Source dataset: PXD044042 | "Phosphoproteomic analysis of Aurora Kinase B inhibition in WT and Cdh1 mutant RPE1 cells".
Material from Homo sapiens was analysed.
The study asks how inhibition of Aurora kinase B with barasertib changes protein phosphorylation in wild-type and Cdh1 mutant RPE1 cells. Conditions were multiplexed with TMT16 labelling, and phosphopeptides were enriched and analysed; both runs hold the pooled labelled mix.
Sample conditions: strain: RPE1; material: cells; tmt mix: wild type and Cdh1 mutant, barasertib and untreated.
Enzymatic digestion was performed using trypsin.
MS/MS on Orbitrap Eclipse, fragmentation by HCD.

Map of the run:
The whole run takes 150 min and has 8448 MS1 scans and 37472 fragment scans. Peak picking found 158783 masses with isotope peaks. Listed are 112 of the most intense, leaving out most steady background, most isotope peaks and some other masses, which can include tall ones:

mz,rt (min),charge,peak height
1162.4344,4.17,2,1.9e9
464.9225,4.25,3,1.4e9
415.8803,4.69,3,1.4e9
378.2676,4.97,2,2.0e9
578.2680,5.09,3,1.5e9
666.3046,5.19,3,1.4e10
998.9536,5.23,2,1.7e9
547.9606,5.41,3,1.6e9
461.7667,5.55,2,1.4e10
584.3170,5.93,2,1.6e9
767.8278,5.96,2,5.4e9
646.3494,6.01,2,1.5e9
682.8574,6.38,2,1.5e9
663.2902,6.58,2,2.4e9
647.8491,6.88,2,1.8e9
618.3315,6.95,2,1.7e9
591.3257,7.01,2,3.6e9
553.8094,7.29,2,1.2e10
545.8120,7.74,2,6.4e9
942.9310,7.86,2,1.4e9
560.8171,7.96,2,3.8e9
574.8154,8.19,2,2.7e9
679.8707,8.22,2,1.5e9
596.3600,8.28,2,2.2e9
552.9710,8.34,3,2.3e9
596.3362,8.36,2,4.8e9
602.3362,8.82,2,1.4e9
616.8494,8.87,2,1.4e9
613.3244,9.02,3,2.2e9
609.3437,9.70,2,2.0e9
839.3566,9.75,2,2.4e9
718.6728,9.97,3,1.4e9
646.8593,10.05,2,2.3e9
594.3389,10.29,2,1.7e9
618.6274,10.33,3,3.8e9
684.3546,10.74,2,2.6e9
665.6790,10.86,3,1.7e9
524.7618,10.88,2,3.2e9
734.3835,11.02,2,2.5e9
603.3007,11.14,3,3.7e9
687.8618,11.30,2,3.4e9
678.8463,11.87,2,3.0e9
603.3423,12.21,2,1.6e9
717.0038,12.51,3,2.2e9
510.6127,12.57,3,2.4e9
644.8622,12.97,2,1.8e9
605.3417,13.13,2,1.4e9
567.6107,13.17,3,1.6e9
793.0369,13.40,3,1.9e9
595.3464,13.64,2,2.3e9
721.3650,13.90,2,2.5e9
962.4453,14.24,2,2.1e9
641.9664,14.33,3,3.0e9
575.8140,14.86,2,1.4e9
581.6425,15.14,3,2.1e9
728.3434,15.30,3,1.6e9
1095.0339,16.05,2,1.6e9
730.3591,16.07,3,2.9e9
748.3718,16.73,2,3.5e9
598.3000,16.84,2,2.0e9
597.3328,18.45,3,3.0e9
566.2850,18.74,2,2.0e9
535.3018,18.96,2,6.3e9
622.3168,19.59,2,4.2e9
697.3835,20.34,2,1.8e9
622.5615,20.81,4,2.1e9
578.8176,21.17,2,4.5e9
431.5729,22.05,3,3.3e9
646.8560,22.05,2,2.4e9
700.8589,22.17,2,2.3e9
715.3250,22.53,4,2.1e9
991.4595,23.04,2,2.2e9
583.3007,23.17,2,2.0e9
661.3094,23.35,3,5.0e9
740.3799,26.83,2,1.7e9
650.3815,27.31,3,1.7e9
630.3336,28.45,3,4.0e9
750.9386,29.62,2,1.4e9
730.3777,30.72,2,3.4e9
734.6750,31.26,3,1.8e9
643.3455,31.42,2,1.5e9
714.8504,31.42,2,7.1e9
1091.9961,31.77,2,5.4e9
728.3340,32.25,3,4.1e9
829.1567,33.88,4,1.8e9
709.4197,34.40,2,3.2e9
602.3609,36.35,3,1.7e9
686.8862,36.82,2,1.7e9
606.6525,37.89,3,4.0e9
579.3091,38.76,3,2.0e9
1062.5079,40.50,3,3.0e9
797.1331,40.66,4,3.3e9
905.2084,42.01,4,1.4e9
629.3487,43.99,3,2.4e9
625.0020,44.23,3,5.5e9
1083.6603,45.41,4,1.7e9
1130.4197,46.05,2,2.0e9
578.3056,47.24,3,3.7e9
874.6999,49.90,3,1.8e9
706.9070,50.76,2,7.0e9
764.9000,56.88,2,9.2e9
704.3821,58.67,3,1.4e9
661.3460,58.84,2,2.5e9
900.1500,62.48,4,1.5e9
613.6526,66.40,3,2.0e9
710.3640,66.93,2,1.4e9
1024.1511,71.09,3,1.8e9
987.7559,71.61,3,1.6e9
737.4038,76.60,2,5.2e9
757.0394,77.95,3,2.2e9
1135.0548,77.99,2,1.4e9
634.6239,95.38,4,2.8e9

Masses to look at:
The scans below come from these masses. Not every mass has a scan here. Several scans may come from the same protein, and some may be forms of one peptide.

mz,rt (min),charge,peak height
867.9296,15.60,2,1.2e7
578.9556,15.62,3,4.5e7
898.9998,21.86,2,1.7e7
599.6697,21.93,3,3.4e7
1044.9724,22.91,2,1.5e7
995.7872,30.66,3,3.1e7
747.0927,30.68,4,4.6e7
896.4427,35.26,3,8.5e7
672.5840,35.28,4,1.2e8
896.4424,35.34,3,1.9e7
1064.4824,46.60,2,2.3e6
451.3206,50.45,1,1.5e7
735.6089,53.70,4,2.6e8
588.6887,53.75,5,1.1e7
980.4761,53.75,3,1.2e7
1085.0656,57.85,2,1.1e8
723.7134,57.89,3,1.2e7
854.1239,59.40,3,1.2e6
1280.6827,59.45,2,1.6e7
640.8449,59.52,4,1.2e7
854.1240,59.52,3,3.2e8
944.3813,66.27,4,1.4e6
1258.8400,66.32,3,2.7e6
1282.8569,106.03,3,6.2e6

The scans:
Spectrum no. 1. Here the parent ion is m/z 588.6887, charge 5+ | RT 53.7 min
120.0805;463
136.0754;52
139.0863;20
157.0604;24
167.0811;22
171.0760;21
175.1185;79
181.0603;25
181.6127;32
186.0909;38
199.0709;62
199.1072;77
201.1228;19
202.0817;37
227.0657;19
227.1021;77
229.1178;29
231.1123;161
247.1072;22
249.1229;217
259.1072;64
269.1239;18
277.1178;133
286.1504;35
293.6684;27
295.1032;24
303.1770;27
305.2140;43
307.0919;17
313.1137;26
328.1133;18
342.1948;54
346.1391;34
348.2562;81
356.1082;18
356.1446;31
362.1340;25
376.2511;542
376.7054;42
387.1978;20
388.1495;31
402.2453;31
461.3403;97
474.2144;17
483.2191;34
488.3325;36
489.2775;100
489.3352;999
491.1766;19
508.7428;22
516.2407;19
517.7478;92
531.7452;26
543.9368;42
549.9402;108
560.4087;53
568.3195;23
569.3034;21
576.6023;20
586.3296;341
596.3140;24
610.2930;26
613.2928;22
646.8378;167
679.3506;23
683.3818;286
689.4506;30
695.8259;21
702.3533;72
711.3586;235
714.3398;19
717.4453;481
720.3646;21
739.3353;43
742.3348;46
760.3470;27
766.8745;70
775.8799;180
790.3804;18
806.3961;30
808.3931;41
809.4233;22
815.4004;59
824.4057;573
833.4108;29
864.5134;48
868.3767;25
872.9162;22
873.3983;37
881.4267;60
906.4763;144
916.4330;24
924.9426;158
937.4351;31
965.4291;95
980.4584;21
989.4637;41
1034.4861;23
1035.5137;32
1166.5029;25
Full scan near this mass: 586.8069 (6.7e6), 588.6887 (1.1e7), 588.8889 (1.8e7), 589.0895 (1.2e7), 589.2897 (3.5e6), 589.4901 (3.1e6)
Hits:
- (+304.21)-ALVEFESNPEETREPGS(+79.97)PPSVQR (99%)
Protein: Coiled-coil domain-containing protein 86 (CCDC86, Q9H6F5)
Fragment ions: [(120.08, "Imm-F"), (175.12, "y(1)"), (199.11, "internal PE-CO"), (201.12, "internal VE-CO"), (202.08, "internal SN"), (227.10, "internal PE"), (229.12, "internal VE"), (249.12, "internal EF-CO"), (259.11, "internal EF-H2O"), (277.12, "internal EF"), (286.15, "y(2)-NH3"), (293.67, "y(5) 2+"), (303.18, "y(2)"), (305.21, "intact tag"), (342.19, "y(6) 2+"), (348.26, "a(1)"), (356.14, "internal PEE"), (376.25, "b(1)"), (376.71, "y(7)-H3PO4 2+"), (387.20, "internal ETR"), (402.25, "y(3)"), (461.34, "a(2)"), (489.28, "y(4)"), (489.34, "b(2)"), (516.24, "internal EETR"), (560.41, "a(3)"), (568.32, "y(5)-H2O"), (569.30, "y(5)-NH3"), (586.33, "y(5)"), (596.31, "y(11)-H3PO4 2+"), (613.29, "internal PEETR"), (646.84, "y(12)-H3PO4 2+"), (683.38, "y(6)"), (689.45, "a(4)"), (695.83, "y(12) 2+"), (711.36, "y(13)-H3PO4 2+"), (717.45, "b(4)"), (742.33, "internal PEETRE"), (760.35, "y(13) 2+"), (775.88, "y(14)-H3PO4 2+"), (809.42, "y(8)-H3PO4"), (824.41, "y(15)-H3PO4 2+"), (864.51, "b(5)"), (873.40, "y(15) 2+"), (881.43, "y(16)-H3PO4 2+"), (906.48, "y(9)-H3PO4"), (924.94, "y(17)-H3PO4 2+"), (989.46, "y(18)-H3PO4 2+"), (1035.51, "y(10)-H3PO4")]

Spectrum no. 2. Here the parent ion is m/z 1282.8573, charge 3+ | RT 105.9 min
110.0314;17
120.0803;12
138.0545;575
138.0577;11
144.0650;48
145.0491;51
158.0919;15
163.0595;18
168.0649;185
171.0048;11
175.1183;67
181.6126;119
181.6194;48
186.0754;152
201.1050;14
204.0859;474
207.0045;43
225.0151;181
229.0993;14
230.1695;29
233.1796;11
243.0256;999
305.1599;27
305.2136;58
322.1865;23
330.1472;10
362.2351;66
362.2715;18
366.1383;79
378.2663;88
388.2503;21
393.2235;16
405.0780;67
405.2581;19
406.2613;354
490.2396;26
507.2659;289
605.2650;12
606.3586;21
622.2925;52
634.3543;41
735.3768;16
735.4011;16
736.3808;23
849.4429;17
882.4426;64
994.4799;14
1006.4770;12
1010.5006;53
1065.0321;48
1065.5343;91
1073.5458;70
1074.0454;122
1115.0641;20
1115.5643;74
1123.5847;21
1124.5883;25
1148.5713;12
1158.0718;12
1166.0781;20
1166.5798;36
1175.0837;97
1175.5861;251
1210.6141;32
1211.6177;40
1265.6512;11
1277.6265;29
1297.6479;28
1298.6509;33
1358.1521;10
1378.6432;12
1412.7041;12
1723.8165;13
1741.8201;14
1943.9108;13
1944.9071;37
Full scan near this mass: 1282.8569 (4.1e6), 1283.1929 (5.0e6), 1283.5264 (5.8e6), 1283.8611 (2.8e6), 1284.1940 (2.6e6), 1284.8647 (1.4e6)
Hits: not identified

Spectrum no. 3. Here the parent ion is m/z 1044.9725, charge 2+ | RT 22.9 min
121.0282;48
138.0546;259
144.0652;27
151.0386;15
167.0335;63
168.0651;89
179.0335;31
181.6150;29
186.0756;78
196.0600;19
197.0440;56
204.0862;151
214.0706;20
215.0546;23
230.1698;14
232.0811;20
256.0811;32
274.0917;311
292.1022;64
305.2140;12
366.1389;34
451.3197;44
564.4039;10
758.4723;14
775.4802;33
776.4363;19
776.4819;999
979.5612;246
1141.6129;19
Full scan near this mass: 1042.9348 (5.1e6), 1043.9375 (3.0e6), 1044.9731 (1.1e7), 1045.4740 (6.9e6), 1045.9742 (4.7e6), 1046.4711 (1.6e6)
Hits: no peptide assigned

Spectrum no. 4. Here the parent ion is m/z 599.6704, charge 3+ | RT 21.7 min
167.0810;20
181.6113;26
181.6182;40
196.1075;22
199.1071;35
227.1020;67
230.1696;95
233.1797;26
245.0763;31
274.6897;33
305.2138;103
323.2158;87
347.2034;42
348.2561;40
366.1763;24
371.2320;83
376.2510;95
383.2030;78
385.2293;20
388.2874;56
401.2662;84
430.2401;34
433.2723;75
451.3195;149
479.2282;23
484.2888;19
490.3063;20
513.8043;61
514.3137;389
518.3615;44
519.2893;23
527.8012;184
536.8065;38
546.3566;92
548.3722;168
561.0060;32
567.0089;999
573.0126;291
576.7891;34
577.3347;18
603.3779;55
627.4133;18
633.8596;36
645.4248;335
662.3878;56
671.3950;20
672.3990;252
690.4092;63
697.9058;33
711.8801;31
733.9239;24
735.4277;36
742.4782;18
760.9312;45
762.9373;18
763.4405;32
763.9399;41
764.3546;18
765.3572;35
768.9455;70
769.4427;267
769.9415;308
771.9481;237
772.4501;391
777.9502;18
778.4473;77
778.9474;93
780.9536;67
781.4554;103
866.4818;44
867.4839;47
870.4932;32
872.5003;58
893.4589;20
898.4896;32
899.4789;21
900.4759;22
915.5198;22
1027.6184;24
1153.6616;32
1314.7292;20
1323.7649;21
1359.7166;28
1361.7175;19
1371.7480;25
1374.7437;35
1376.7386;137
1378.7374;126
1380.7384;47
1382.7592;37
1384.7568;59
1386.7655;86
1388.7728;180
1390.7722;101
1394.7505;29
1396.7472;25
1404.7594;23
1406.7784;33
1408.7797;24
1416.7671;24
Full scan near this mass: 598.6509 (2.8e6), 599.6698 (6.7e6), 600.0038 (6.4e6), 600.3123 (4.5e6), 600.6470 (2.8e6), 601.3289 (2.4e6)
Hits:
- (+304.21)-AGLGS(+79.97)PERPPK(+304.21) (99%)
Protein: Coiled-coil domain-containing protein 86 (CCDC86, Q9H6F5)
Fragment ions: [(199.11, "internal PE-CO"), (227.10, "internal PE"), (274.69, "y(2) 2+"), (305.21, "intact tag"), (323.22, "y(3) 2+"), (348.26, "a(1)"), (376.25, "b(1)"), (383.20, "internal PER"), (401.27, "y(4) 2+"), (433.27, "b(2)"), (451.32, "y(1)"), (514.31, "y(6) 2+"), (518.36, "a(3)"), (527.80, "b(8)-H3PO4 2+"), (546.36, "b(3)"), (548.37, "y(2)"), (567.01, "precursor-H3PO4 3+"), (576.79, "b(8) 2+"), (577.33, "y(8)-H3PO4 2+"), (603.38, "b(4)"), (627.41, "y(3)-H2O"), (645.42, "y(3)"), (662.39, "y(10)-H3PO4 2+"), (672.40, "b(5)-H3PO4"), (898.49, "b(7)-H3PO4"), (1027.62, "y(6)"), (1153.66, "y(8)-H3PO4"), (1323.76, "y(10)-H3PO4")]

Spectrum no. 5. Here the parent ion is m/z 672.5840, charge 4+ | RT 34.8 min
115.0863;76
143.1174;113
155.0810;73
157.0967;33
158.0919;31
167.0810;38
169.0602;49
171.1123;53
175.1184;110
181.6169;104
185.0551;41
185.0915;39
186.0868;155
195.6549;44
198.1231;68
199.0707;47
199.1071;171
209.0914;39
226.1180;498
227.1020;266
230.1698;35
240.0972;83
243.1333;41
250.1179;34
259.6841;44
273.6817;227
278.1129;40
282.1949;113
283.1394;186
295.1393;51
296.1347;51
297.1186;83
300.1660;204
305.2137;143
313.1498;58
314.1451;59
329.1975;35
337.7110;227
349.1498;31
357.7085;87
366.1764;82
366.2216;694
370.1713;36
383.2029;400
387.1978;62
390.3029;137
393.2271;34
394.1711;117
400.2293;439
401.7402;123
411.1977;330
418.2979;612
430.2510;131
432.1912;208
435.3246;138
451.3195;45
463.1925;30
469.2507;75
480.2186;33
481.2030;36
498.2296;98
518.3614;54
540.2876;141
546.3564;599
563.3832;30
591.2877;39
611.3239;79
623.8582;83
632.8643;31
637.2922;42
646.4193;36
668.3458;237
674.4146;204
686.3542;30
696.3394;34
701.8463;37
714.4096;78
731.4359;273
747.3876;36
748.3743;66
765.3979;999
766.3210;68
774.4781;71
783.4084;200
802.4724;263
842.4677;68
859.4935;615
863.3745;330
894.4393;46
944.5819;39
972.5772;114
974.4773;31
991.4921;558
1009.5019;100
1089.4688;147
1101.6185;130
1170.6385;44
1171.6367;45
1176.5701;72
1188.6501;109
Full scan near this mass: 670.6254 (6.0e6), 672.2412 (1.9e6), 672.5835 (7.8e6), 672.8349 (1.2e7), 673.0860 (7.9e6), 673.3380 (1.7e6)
Hits:
- (+304.21)-LQQGAGLESPQGQPEPGAAS(+79.97)PQR (99%)
Protein: Coiled-coil domain-containing protein 86 (CCDC86, Q9H6F5)
Fragment ions: [(143.12, "internal GL-CO"), (155.08, "internal PG"), (157.10, "internal SP-CO"), (158.09, "y(1)-NH3"), (167.08, "internal SP-H2O"), (171.11, "internal GL"), (175.12, "y(1)"), (185.09, "internal SP"), (186.09, "internal QG"), (198.12, "internal PQ-CO"), (199.11, "internal PE-CO"), (209.09, "internal PE-H2O"), (226.12, "internal PQ"), (227.10, "internal PE"), (243.13, "internal LE"), (283.14, "internal PQG"), (295.14, "internal SPQ-H2O"), (305.21, "intact tag"), (313.15, "internal SPQ"), (314.15, "internal QQG"), (370.17, "internal SPQG"), (383.20, "y(3)-NH3"), (390.30, "a(1)"), (400.23, "y(3)"), (411.20, "internal PQGQ"), (418.30, "b(1)"), (432.19, "y(8) 2+"), (469.25, "y(4)-H3PO4"), (518.36, "a(2)"), (540.29, "y(5)-H3PO4"), (546.36, "b(2)"), (611.32, "y(6)-H3PO4"), (637.29, "internal PQGQPE"), (646.42, "a(3)"), (668.35, "y(7)-H3PO4"), (674.41, "b(3)"), (714.41, "b(4)-NH3"), (731.44, "b(4)"), (765.40, "y(8)-H3PO4"), (766.32, "y(7)"), (774.48, "a(5)"), (802.47, "b(5)"), (842.47, "b(6)-NH3"), (859.49, "b(6)"), (863.37, "y(8)"), (894.44, "y(9)-H3PO4"), (944.58, "a(7)"), (972.58, "b(7)"), (991.49, "y(10)-H3PO4"), (1089.47, "y(10)"), (1101.62, "b(8)"), (1170.64, "b(9)-H2O"), (1171.64, "b(9)-H2O isotope"), (1176.57, "y(12)-H3PO4"), (1188.65, "b(9)")]

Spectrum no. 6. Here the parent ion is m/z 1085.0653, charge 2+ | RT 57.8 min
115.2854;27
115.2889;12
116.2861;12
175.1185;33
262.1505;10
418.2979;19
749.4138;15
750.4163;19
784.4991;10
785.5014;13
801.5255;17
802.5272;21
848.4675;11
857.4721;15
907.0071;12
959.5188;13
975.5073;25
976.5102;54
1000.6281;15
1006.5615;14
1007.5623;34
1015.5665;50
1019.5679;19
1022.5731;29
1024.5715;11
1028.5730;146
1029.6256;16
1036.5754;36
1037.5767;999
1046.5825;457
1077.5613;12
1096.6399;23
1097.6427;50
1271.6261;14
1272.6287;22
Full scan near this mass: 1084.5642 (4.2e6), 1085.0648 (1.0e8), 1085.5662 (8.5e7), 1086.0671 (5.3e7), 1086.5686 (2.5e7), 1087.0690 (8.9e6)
Hits:
- (+304.21)-LGGLRPES(+79.97)PESLTSVSR (90%)
Protein: Coiled-coil domain-containing protein 86 (CCDC86, Q9H6F5)
Fragment ions: [(175.12, "y(1)"), (262.15, "y(2)"), (418.30, "b(1)"), (749.41, "y(7)"), (784.50, "b(5)-NH3"), (801.53, "b(5)"), (975.51, "y(9)"), (1096.64, "b(8)-H3PO4")]

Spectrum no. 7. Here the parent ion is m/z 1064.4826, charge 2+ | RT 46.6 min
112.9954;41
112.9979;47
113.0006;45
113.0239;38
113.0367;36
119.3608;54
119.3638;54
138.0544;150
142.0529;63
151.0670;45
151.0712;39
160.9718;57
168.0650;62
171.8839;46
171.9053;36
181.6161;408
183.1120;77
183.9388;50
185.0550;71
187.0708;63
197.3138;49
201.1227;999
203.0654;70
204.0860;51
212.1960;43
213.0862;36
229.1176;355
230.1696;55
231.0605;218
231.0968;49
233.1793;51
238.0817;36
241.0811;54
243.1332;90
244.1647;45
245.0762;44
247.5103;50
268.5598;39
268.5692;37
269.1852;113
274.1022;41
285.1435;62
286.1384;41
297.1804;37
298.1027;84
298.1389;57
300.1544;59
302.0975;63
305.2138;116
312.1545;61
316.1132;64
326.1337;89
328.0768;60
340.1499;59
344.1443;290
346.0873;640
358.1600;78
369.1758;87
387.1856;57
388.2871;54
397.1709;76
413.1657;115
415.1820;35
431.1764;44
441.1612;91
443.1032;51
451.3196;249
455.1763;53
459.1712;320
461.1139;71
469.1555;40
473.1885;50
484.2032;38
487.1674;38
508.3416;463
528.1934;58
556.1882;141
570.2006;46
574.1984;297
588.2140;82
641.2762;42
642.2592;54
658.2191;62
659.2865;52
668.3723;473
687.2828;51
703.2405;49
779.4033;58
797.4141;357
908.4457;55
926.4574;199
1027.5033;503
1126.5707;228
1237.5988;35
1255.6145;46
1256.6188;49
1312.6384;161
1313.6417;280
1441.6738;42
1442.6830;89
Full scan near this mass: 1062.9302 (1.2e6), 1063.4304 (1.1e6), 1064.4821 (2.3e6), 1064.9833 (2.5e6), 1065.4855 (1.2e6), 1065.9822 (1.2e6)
Hits:
- DIDDDLEGEVTEEC(+57.02)GK(+304.21) (99%)
Protein: Poly(U)-binding-splicing factor PUF60 (PUF60, Q9UHX1)
Fragment ions: [(187.07, "internal EG"), (201.12, "a(2)"), (203.07, "internal DD-CO"), (213.09, "internal TE-H2O"), (229.12, "b(2)"), (231.06, "internal DD"), (231.10, "internal TE"), (243.13, "internal LE"), (286.14, "internal GEV"), (298.10, "internal EGE-H2O"), (300.15, "internal LEG"), (305.21, "intact tag"), (316.11, "internal EGE"), (326.13, "b(3)-H2O"), (340.15, "internal DLE-H2O"), (344.14, "b(3)"), (346.09, "internal DDD"), (358.16, "internal DLE"), (387.19, "internal GEVT"), (415.18, "internal DLEG"), (431.18, "a(4)"), (441.16, "b(4)-H2O"), (451.32, "y(1)"), (459.17, "b(4)"), (473.19, "internal DDLE"), (508.34, "y(2)"), (556.19, "b(5)-H2O"), (574.20, "b(5)"), (659.29, "a(6)"), (668.37, "y(3)"), (687.28, "b(6)"), (779.40, "y(4)-H2O"), (797.41, "y(4)"), (908.45, "y(5)-H2O"), (926.46, "y(5)"), (1027.50, "y(6)"), (1126.57, "y(7)"), (1237.60, "y(8)-H2O"), (1255.61, "y(8)"), (1256.62, "y(8) isotope"), (1312.64, "y(9)"), (1441.67, "y(10)")]

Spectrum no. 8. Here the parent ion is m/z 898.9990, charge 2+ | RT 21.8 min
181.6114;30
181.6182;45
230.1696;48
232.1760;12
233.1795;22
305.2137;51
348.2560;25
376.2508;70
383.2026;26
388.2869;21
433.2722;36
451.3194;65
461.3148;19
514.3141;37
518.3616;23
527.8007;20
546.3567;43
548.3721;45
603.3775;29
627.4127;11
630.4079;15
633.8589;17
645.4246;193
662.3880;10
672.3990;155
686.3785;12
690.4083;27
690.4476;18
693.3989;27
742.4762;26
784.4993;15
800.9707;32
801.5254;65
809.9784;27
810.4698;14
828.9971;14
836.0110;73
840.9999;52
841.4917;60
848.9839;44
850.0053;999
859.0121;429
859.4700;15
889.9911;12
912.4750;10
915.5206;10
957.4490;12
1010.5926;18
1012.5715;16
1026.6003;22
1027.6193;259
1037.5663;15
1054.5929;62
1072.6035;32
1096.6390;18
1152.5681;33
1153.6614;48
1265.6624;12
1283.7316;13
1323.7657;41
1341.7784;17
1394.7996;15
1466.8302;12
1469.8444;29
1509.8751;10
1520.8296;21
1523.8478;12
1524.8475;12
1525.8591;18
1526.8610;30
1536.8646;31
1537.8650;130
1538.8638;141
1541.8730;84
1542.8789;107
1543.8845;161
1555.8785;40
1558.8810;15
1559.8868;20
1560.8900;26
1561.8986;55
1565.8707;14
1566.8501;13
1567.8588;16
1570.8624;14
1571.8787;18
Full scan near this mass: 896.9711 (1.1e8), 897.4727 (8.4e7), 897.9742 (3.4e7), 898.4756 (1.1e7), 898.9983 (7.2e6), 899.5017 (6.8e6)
Same neutral mass as scan 4, at another charge and at about the same time. The peaks in common include scan 4's b(2), b(3), b(4), y(1), y(2), y(3), y(6) and y(6) 2+.
Hits:
- (+304.21)-AGLGS(+79.97)PERPPK(+304.21) (99%)
Protein: Coiled-coil domain-containing protein 86 (CCDC86, Q9H6F5)
Fragment ions: [(305.21, "intact tag"), (348.26, "a(1)"), (376.25, "b(1)"), (383.20, "internal PER"), (433.27, "b(2)"), (451.32, "y(1)"), (514.31, "y(6) 2+"), (518.36, "a(3)"), (527.80, "b(8)-H3PO4 2+"), (546.36, "b(3)"), (548.37, "y(2)"), (603.38, "b(4)"), (627.41, "y(3)-H2O"), (645.42, "y(3)"), (662.39, "y(10)-H3PO4 2+"), (672.40, "b(5)-H3PO4"), (784.50, "y(4)-NH3"), (801.53, "y(4)"), (850.01, "precursor-H3PO4 2+"), (889.99, "precursor-H2O 2+"), (1010.59, "y(6)-NH3"), (1027.62, "y(6)"), (1054.59, "b(8)-H3PO4"), (1096.64, "y(7)-H3PO4"), (1152.57, "b(8)"), (1153.66, "y(8)-H3PO4"), (1323.77, "y(10)-H3PO4")]

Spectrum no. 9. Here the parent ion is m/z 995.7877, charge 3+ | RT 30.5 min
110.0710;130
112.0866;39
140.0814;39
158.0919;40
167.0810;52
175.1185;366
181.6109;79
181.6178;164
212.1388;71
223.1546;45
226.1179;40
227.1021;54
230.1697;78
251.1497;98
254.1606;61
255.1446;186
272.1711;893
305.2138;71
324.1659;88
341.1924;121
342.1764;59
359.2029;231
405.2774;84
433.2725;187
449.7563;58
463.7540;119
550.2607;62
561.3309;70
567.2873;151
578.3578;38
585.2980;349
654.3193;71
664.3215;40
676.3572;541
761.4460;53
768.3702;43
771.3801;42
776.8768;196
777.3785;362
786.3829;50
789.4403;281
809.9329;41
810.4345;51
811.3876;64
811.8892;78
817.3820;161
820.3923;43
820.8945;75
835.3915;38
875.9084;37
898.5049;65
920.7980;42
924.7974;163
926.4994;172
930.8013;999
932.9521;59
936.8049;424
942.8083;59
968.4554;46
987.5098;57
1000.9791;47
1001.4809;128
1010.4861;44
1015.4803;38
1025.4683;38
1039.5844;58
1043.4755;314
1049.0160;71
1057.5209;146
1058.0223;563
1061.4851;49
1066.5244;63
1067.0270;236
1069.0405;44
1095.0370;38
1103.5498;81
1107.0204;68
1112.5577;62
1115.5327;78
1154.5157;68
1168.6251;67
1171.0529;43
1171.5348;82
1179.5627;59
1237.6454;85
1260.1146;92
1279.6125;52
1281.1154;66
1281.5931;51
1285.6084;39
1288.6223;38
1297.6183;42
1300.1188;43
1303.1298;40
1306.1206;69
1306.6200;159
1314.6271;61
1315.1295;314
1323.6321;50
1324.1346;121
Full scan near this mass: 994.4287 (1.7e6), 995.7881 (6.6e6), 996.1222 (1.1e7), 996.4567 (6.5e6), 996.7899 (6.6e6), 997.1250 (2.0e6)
Hits:
- (+304.21)-QQDLHLES(+79.97)PQRQPEYS(+79.97)PESPR (98%)
Protein: Coiled-coil domain-containing protein 86 (CCDC86, Q9H6F5)
Fragment ions: [(110.07, "Imm-H"), (112.09, "Imm-R-NH3"), (158.09, "y(1)-NH3"), (175.12, "y(1)"), (223.15, "internal LH-CO"), (226.12, "internal PQ"), (227.10, "internal PE"), (251.15, "internal LH"), (254.16, "y(2)-H2O"), (255.14, "y(2)-NH3"), (272.17, "y(2)"), (305.21, "intact tag"), (341.19, "y(3)-H2O"), (342.18, "y(3)-NH3"), (359.20, "y(3)"), (405.28, "a(1)"), (433.27, "b(1)"), (463.75, "b(5) 2+"), (561.33, "b(2)"), (567.29, "y(5)-H2O"), (585.30, "y(5)"), (654.32, "y(6)-H3PO4"), (664.32, "y(11)-H3PO4 2+"), (676.36, "b(3)"), (761.45, "a(4)"), (776.88, "y(13)-H3PO4 2+"), (777.38, "y(13)-H3PO4 2+ isotope"), (789.44, "b(4)"), (809.93, "b(11)-H3PO4 2+"), (810.43, "b(11)-H3PO4 2+ isotope"), (817.38, "y(7)-H3PO4"), (898.50, "a(5)"), (926.50, "b(5)"), (1039.58, "b(6)"), (1043.48, "y(9)-H3PO4"), (1168.63, "b(7)"), (1171.53, "y(10)-H3PO4"), (1237.65, "b(8)-H3PO4")]

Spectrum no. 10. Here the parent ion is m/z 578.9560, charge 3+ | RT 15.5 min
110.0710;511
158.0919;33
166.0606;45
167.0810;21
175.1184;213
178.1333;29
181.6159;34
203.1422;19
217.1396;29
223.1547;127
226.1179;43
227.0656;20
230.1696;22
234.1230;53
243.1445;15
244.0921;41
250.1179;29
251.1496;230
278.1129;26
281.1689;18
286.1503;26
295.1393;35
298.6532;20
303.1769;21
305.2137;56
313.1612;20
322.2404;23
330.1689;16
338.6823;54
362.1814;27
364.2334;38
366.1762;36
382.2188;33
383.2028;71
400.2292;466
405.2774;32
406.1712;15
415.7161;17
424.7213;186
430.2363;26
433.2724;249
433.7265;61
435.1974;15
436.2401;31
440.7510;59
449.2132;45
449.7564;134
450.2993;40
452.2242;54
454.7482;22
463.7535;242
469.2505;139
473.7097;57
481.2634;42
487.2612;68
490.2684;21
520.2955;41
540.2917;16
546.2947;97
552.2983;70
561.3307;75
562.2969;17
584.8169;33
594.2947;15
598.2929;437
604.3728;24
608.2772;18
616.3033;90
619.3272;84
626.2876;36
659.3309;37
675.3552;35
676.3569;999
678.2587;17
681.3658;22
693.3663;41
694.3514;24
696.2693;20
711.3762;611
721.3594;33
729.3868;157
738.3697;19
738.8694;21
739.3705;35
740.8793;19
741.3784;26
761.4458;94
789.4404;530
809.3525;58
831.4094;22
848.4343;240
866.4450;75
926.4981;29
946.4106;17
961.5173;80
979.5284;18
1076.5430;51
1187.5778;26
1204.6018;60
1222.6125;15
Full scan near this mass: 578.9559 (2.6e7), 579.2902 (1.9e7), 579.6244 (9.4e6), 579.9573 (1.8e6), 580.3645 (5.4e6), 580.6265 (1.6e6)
Compared with scan 9, the neutral mass is about 1250.50 Da lighter. Recurring here: scan 9's b(1), b(2), b(3), b(4), b(5), b(5) 2+ and y(1).
Hits:
- (+304.21)-QQDLHLES(+79.97)PQR (99%)
Protein: Coiled-coil domain-containing protein 86 (CCDC86, Q9H6F5)
Fragment ions: [(110.07, "Imm-H"), (158.09, "y(1)-NH3"), (175.12, "y(1)"), (223.15, "internal LH-CO"), (226.12, "internal PQ"), (244.09, "internal QD"), (251.15, "internal LH"), (286.15, "y(2)-NH3"), (303.18, "y(2)"), (305.21, "intact tag"), (364.23, "internal LHL"), (366.18, "internal DLH"), (382.22, "y(3)-H2O"), (383.20, "y(3)-NH3"), (400.23, "y(3)"), (405.28, "a(1)"), (424.72, "y(7)-H3PO4 2+"), (433.27, "b(1)"), (454.75, "b(5)-H2O 2+"), (463.75, "b(5) 2+"), (469.25, "y(4)-H3PO4"), (473.71, "y(7) 2+"), (481.26, "y(8)-H3PO4 2+"), (520.30, "b(6) 2+"), (546.29, "precursor-H3PO4 3+"), (561.33, "b(2)"), (584.82, "b(7) 2+"), (598.29, "y(5)-H3PO4"), (619.33, "b(8)-H3PO4 2+"), (659.33, "b(3)-NH3"), (676.36, "b(3)"), (678.26, "y(5)-H2O"), (696.27, "y(5)"), (711.38, "y(6)-H3PO4"), (761.45, "a(4)"), (789.44, "b(4)"), (809.35, "y(6)"), (848.43, "y(7)-H3PO4"), (926.50, "b(5)"), (946.41, "y(7)"), (961.52, "y(8)-H3PO4"), (1076.54, "y(9)-H3PO4"), (1204.60, "y(10)-H3PO4")]

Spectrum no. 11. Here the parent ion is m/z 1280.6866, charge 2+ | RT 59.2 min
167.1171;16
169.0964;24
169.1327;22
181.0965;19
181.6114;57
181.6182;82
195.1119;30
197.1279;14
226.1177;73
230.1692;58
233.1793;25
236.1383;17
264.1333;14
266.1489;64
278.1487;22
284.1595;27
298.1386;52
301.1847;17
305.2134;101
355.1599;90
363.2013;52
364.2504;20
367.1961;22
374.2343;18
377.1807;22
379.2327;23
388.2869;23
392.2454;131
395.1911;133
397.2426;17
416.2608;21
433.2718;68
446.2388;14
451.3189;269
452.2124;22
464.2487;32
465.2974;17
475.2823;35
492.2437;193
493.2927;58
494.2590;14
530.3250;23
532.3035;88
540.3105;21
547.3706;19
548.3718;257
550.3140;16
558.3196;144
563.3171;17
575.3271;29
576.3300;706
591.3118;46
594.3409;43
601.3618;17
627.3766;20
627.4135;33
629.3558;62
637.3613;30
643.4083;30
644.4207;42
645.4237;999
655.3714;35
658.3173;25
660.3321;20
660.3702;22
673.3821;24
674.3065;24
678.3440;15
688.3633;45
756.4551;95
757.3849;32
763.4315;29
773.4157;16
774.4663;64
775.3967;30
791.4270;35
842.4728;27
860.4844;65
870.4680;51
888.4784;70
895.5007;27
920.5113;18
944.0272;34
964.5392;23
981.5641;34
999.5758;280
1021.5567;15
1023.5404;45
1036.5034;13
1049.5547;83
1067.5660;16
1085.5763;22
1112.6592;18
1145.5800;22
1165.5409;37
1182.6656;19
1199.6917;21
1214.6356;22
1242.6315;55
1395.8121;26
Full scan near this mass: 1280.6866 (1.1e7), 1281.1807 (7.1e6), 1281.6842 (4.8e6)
Hits:
- (+304.21)-STT(+79.97)PPPAEPVSLPQEPPK(+304.21) (98%)
Protein: Ras GTPase-activating protein-binding protein 2 (G3BP2, Q9UN86)
Fragment ions: [(167.12, "internal PP-CO"), (169.10, "internal PA"), (169.13, "internal PV-CO"), (195.11, "internal PP"), (197.13, "internal PV"), (226.12, "internal PQ"), (266.15, "internal PPA"), (284.16, "internal PVS"), (298.14, "internal PAE"), (305.21, "intact tag"), (355.16, "internal PQE"), (363.20, "internal PPPA"), (364.25, "a(1)"), (392.25, "b(1)"), (395.19, "internal PPAE"), (397.24, "internal PVSL"), (451.32, "y(1)"), (452.21, "internal PQEP"), (465.30, "a(2)"), (475.28, "b(2)-H2O"), (492.24, "internal PPPAE"), (493.29, "b(2)"), (494.26, "internal PAEPV"), (548.37, "y(2)"), (576.33, "b(3)-H3PO4"), (591.31, "internal PPAEPV"), (627.41, "y(3)-H2O"), (645.42, "y(3)"), (673.38, "b(4)-H3PO4"), (674.31, "b(3)"), (756.46, "y(4)-H2O"), (774.47, "y(4)"), (895.50, "y(14) 2+"), (944.03, "y(15) 2+"), (981.56, "y(6)-H2O"), (999.58, "y(6)"), (1036.50, "b(7)"), (1067.57, "b(8)-H3PO4"), (1112.66, "y(7)"), (1165.54, "b(8)"), (1182.67, "y(8)-NH3"), (1199.69, "y(8)"), (1395.81, "y(10)")]

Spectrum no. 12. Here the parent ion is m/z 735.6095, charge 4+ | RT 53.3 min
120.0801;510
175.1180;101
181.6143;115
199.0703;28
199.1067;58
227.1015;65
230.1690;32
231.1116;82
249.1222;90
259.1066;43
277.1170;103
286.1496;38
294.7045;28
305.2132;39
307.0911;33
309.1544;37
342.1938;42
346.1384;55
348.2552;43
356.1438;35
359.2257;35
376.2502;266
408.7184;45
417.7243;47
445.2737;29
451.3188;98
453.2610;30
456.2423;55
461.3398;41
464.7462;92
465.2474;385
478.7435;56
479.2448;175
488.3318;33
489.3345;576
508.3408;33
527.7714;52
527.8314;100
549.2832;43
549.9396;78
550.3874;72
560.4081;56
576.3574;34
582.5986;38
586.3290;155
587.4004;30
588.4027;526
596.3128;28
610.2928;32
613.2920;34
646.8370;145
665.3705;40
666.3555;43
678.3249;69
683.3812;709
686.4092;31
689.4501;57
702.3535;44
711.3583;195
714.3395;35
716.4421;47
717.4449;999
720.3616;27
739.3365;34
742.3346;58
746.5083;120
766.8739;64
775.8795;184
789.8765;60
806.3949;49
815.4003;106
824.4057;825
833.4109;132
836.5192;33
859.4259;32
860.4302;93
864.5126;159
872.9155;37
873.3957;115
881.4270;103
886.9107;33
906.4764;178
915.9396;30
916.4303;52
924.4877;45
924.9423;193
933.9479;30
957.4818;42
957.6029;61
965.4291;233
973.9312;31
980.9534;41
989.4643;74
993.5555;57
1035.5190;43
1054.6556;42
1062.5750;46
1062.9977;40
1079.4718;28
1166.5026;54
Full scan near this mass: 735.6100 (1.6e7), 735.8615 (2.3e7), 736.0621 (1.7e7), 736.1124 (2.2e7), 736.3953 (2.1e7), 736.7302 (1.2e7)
The same neutral mass as scan 1, at another charge and at about the same time. Shared peaks include scan 1's b(2), b(4), b(5), y(1), y(5), y(6), y(6) 2+ and y(15) 2+.
Hits:
- (+304.21)-ALVEFESNPEETREPGS(+79.97)PPSVQR (98%)
Protein: Coiled-coil domain-containing protein 86 (CCDC86, Q9H6F5)
Fragment ions: [(120.08, "Imm-F"), (175.12, "y(1)"), (199.11, "internal PE-CO"), (227.10, "internal PE"), (249.12, "internal EF-CO"), (259.11, "internal EF-H2O"), (277.12, "internal EF"), (286.15, "y(2)-NH3"), (305.21, "intact tag"), (342.19, "y(6) 2+"), (348.26, "a(1)"), (356.14, "internal PEE"), (376.25, "b(1)"), (461.34, "a(2)"), (489.33, "b(2)"), (560.41, "a(3)"), (582.60, "y(15) 3+"), (586.33, "y(5)"), (588.40, "b(3)"), (596.31, "y(11)-H3PO4 2+"), (613.29, "internal PEETR"), (646.84, "y(12)-H3PO4 2+"), (665.37, "y(6)-H2O"), (666.36, "y(6)-NH3"), (683.38, "y(6)"), (689.45, "a(4)"), (711.36, "y(13)-H3PO4 2+"), (717.44, "b(4)"), (742.33, "internal PEETRE"), (775.88, "y(14)-H3PO4 2+"), (824.41, "y(15)-H3PO4 2+"), (836.52, "a(5)"), (864.51, "b(5)"), (873.40, "y(15) 2+"), (881.43, "y(16)-H3PO4 2+"), (906.48, "y(9)-H3PO4"), (924.94, "y(17)-H3PO4 2+"), (973.93, "y(17) 2+"), (989.46, "y(18)-H3PO4 2+"), (993.56, "b(6)"), (1035.52, "y(10)-H3PO4"), (1062.58, "b(7)-H2O"), (1063.00, "y(19)-H3PO4 2+")]

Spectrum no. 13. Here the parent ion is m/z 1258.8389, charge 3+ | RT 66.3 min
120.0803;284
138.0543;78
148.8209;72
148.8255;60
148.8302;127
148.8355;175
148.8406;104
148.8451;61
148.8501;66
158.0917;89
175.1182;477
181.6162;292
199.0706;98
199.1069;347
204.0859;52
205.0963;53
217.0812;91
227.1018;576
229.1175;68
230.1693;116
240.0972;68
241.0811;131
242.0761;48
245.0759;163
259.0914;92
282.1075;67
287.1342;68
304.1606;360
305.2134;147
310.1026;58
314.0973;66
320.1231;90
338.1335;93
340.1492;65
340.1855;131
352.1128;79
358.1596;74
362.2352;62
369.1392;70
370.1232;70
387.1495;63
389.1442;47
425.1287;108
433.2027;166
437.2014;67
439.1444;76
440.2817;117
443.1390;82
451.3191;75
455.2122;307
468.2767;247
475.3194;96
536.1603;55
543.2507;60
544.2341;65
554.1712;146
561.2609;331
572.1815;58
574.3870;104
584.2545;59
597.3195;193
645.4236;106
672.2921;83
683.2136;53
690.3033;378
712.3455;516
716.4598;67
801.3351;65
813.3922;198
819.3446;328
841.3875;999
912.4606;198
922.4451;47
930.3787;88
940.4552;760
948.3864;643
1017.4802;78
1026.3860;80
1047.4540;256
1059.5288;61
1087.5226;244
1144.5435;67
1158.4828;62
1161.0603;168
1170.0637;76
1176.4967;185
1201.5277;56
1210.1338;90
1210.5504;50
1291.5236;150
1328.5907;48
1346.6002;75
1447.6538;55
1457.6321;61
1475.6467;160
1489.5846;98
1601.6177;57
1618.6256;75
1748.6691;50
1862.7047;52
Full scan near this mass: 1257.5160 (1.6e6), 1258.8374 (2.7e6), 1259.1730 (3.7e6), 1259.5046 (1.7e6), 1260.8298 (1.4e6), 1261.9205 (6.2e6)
Hits:
- (+304.21)-YEDEVFGDSEPELDEES(+79.97)EDEVEEEQEER (99%)
Protein: Ras GTPase-activating protein-binding protein 2 (G3BP2, Q9UN86)
Fragment ions: [(120.08, "Imm-F"), (158.09, "y(1)-NH3"), (175.12, "y(1)"), (199.07, "internal SE-H2O"), (199.11, "internal EP-CO"), (205.10, "internal FG"), (217.08, "internal SE"), (227.10, "internal EP"), (229.12, "internal EV"), (241.08, "internal EE-H2O"), (245.08, "internal ED"), (259.09, "internal EE"), (287.13, "y(2)-NH3"), (304.16, "y(2)"), (305.21, "intact tag"), (320.12, "internal FGD"), (340.15, "internal ELD-H2O"), (340.19, "internal PEL"), (358.16, "internal ELD"), (369.14, "internal EEQ-H2O"), (387.15, "internal EEQ"), (433.20, "y(3)"), (440.28, "a(1)"), (455.21, "internal PELD"), (468.28, "b(1)"), (543.25, "y(4)-H2O"), (544.23, "y(4)-NH3"), (561.26, "y(4)"), (584.25, "internal PELDE"), (597.32, "b(2)"), (672.29, "y(5)-H2O"), (690.30, "y(5)"), (712.35, "b(3)"), (801.34, "y(6)-H2O"), (813.39, "a(4)"), (819.34, "y(6)"), (841.39, "b(4)"), (912.46, "a(5)"), (922.45, "b(5)-H2O"), (930.38, "y(7)-H2O"), (940.46, "b(5)"), (948.39, "y(7)"), (1047.45, "y(8)"), (1059.53, "a(6)"), (1087.52, "b(6)"), (1144.54, "b(7)"), (1158.48, "y(9)-H2O"), (1176.50, "y(9)"), (1291.52, "y(10)"), (1328.59, "b(9)-H2O"), (1346.60, "b(9)"), (1447.65, "a(10)"), (1457.63, "b(10)-H2O"), (1475.65, "b(10)"), (1489.58, "y(12)-H3PO4"), (1618.63, "y(13)-H3PO4"), (1862.70, "y(15)-H3PO4")]

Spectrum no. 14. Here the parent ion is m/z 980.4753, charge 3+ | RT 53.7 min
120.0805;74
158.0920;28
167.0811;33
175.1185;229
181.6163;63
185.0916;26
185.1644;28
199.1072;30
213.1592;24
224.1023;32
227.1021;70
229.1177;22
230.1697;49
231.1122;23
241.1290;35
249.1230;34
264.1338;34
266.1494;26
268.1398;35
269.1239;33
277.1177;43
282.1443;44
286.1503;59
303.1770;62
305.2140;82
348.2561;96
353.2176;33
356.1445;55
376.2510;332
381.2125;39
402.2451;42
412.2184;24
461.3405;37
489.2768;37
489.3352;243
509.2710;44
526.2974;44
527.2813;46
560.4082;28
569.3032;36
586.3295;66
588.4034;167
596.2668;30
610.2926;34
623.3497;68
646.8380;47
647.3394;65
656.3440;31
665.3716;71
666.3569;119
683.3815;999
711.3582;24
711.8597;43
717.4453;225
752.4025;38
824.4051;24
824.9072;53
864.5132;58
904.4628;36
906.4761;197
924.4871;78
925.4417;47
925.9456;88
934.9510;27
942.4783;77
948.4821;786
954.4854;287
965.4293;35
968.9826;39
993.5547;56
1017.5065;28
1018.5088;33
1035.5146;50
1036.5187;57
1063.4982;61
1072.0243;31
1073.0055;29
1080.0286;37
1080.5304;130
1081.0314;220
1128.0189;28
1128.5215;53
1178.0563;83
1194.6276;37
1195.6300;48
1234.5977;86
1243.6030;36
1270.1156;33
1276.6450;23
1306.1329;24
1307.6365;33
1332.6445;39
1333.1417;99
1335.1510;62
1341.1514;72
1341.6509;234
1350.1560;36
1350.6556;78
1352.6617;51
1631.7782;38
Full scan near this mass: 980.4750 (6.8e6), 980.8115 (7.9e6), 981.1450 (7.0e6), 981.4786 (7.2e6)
Same neutral mass as scan 1, at another charge and at about the same time. The peaks in common include scan 1's b(4), b(5), y(1), y(2), y(3), y(4), y(5) and y(6).
Hits:
- (+304.21)-ALVEFESNPEETREPGS(+79.97)PPSVQR (95%)
- (+304.21)-ALVEFESNPEET(+79.97)REPGSPPSVQR (5%)
Protein: Coiled-coil domain-containing protein 86 (CCDC86, Q9H6F5)
Fragment ions (best match): [(120.08, "Imm-F"), (158.09, "y(1)-NH3"), (167.08, "internal PS-H2O"), (175.12, "y(1)"), (185.09, "internal PS"), (185.16, "internal LV-CO"), (199.11, "internal PE-CO"), (213.16, "internal LV"), (227.10, "internal PE"), (229.12, "internal VE"), (249.12, "internal EF-CO"), (264.13, "internal PPS-H2O"), (277.12, "internal EF"), (282.14, "internal PPS"), (286.15, "y(2)-NH3"), (303.18, "y(2)"), (305.21, "intact tag"), (348.26, "a(1)"), (356.14, "internal PEE"), (376.25, "b(1)"), (381.21, "internal PPSV"), (402.25, "y(3)"), (412.22, "internal PSVQ"), (461.34, "a(2)"), (489.28, "y(4)"), (489.34, "b(2)"), (509.27, "internal PPSVQ"), (560.41, "a(3)"), (569.30, "y(5)-NH3"), (586.33, "y(5)"), (588.40, "b(3)"), (646.84, "y(12)-H3PO4 2+"), (647.34, "y(12)-H3PO4 2+ isotope"), (665.37, "y(6)-H2O"), (666.36, "y(6)-NH3"), (683.38, "y(6)"), (711.36, "y(13)-H3PO4 2+"), (717.45, "b(4)"), (752.40, "y(7)-H3PO4"), (824.41, "y(15)-H3PO4 2+"), (864.51, "b(5)"), (906.48, "y(9)-H3PO4"), (993.55, "b(6)"), (1035.51, "y(10)-H3PO4"), (1036.52, "b(16)-H2O 2+"), (1080.03, "b(17)-H3PO4 2+"), (1194.63, "b(8)"), (1195.63, "b(8) isotope")]

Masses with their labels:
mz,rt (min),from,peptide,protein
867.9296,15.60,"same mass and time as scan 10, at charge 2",(+304.21)-QQDLHLES(+79.97)PQR,CCDC86
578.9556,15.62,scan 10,(+304.21)-QQDLHLES(+79.97)PQR,CCDC86
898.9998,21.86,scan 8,(+304.21)-AGLGS(+79.97)PERPPK(+304.21),CCDC86
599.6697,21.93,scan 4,(+304.21)-AGLGS(+79.97)PERPPK(+304.21),CCDC86
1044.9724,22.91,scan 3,unassigned,-
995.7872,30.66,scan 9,(+304.21)-QQDLHLES(+79.97)PQRQPEYS(+79.97)PESPR,CCDC86
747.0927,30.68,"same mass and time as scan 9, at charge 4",(+304.21)-QQDLHLES(+79.97)PQRQPEYS(+79.97)PESPR,CCDC86
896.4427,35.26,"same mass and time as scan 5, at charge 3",(+304.21)-LQQGAGLESPQGQPEPGAAS(+79.97)PQR,CCDC86
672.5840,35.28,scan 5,(+304.21)-LQQGAGLESPQGQPEPGAAS(+79.97)PQR,CCDC86
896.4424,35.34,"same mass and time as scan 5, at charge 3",(+304.21)-LQQGAGLESPQGQPEPGAAS(+79.97)PQR,CCDC86
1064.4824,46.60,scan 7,DIDDDLEGEVTEEC(+57.02)GK(+304.21),PUF60
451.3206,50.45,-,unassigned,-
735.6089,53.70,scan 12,(+304.21)-ALVEFESNPEETREPGS(+79.97)PPSVQR,CCDC86
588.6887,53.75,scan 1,(+304.21)-ALVEFESNPEETREPGS(+79.97)PPSVQR,CCDC86
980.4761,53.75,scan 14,(+304.21)-ALVEFESNPEETREPGS(+79.97)PPSVQR (site uncertain),CCDC86
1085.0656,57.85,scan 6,(+304.21)-LGGLRPES(+79.97)PESLTSVSR,CCDC86
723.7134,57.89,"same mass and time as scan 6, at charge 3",(+304.21)-LGGLRPES(+79.97)PESLTSVSR,CCDC86
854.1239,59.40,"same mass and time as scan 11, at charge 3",(+304.21)-STT(+79.97)PPPAEPVSLPQEPPK(+304.21),G3BP2
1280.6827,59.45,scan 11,(+304.21)-STT(+79.97)PPPAEPVSLPQEPPK(+304.21),G3BP2
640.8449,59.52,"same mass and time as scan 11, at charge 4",(+304.21)-STT(+79.97)PPPAEPVSLPQEPPK(+304.21),G3BP2
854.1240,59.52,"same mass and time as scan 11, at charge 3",(+304.21)-STT(+79.97)PPPAEPVSLPQEPPK(+304.21),G3BP2
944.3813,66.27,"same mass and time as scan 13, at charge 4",(+304.21)-YEDEVFGDSEPELDEES(+79.97)EDEVEEEQEER,G3BP2
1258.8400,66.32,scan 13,(+304.21)-YEDEVFGDSEPELDEES(+79.97)EDEVEEEQEER,G3BP2
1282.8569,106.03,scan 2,unassigned,-

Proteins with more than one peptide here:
- Scans 1, 4, 5, 6, 8, 9, 10, 12 and 14: 6 peptides of Coiled-coil domain-containing protein 86 (CCDC86, Q9H6F5). These scans cover residues 11-27, 31-64 and 72-115 of its 360 residues.
- Scans 11 and 13: 2 peptides of Ras GTPase-activating protein-binding protein 2 (G3BP2, Q9UN86). These scans cover residues 133-160 and 225-242 of its 482 residues.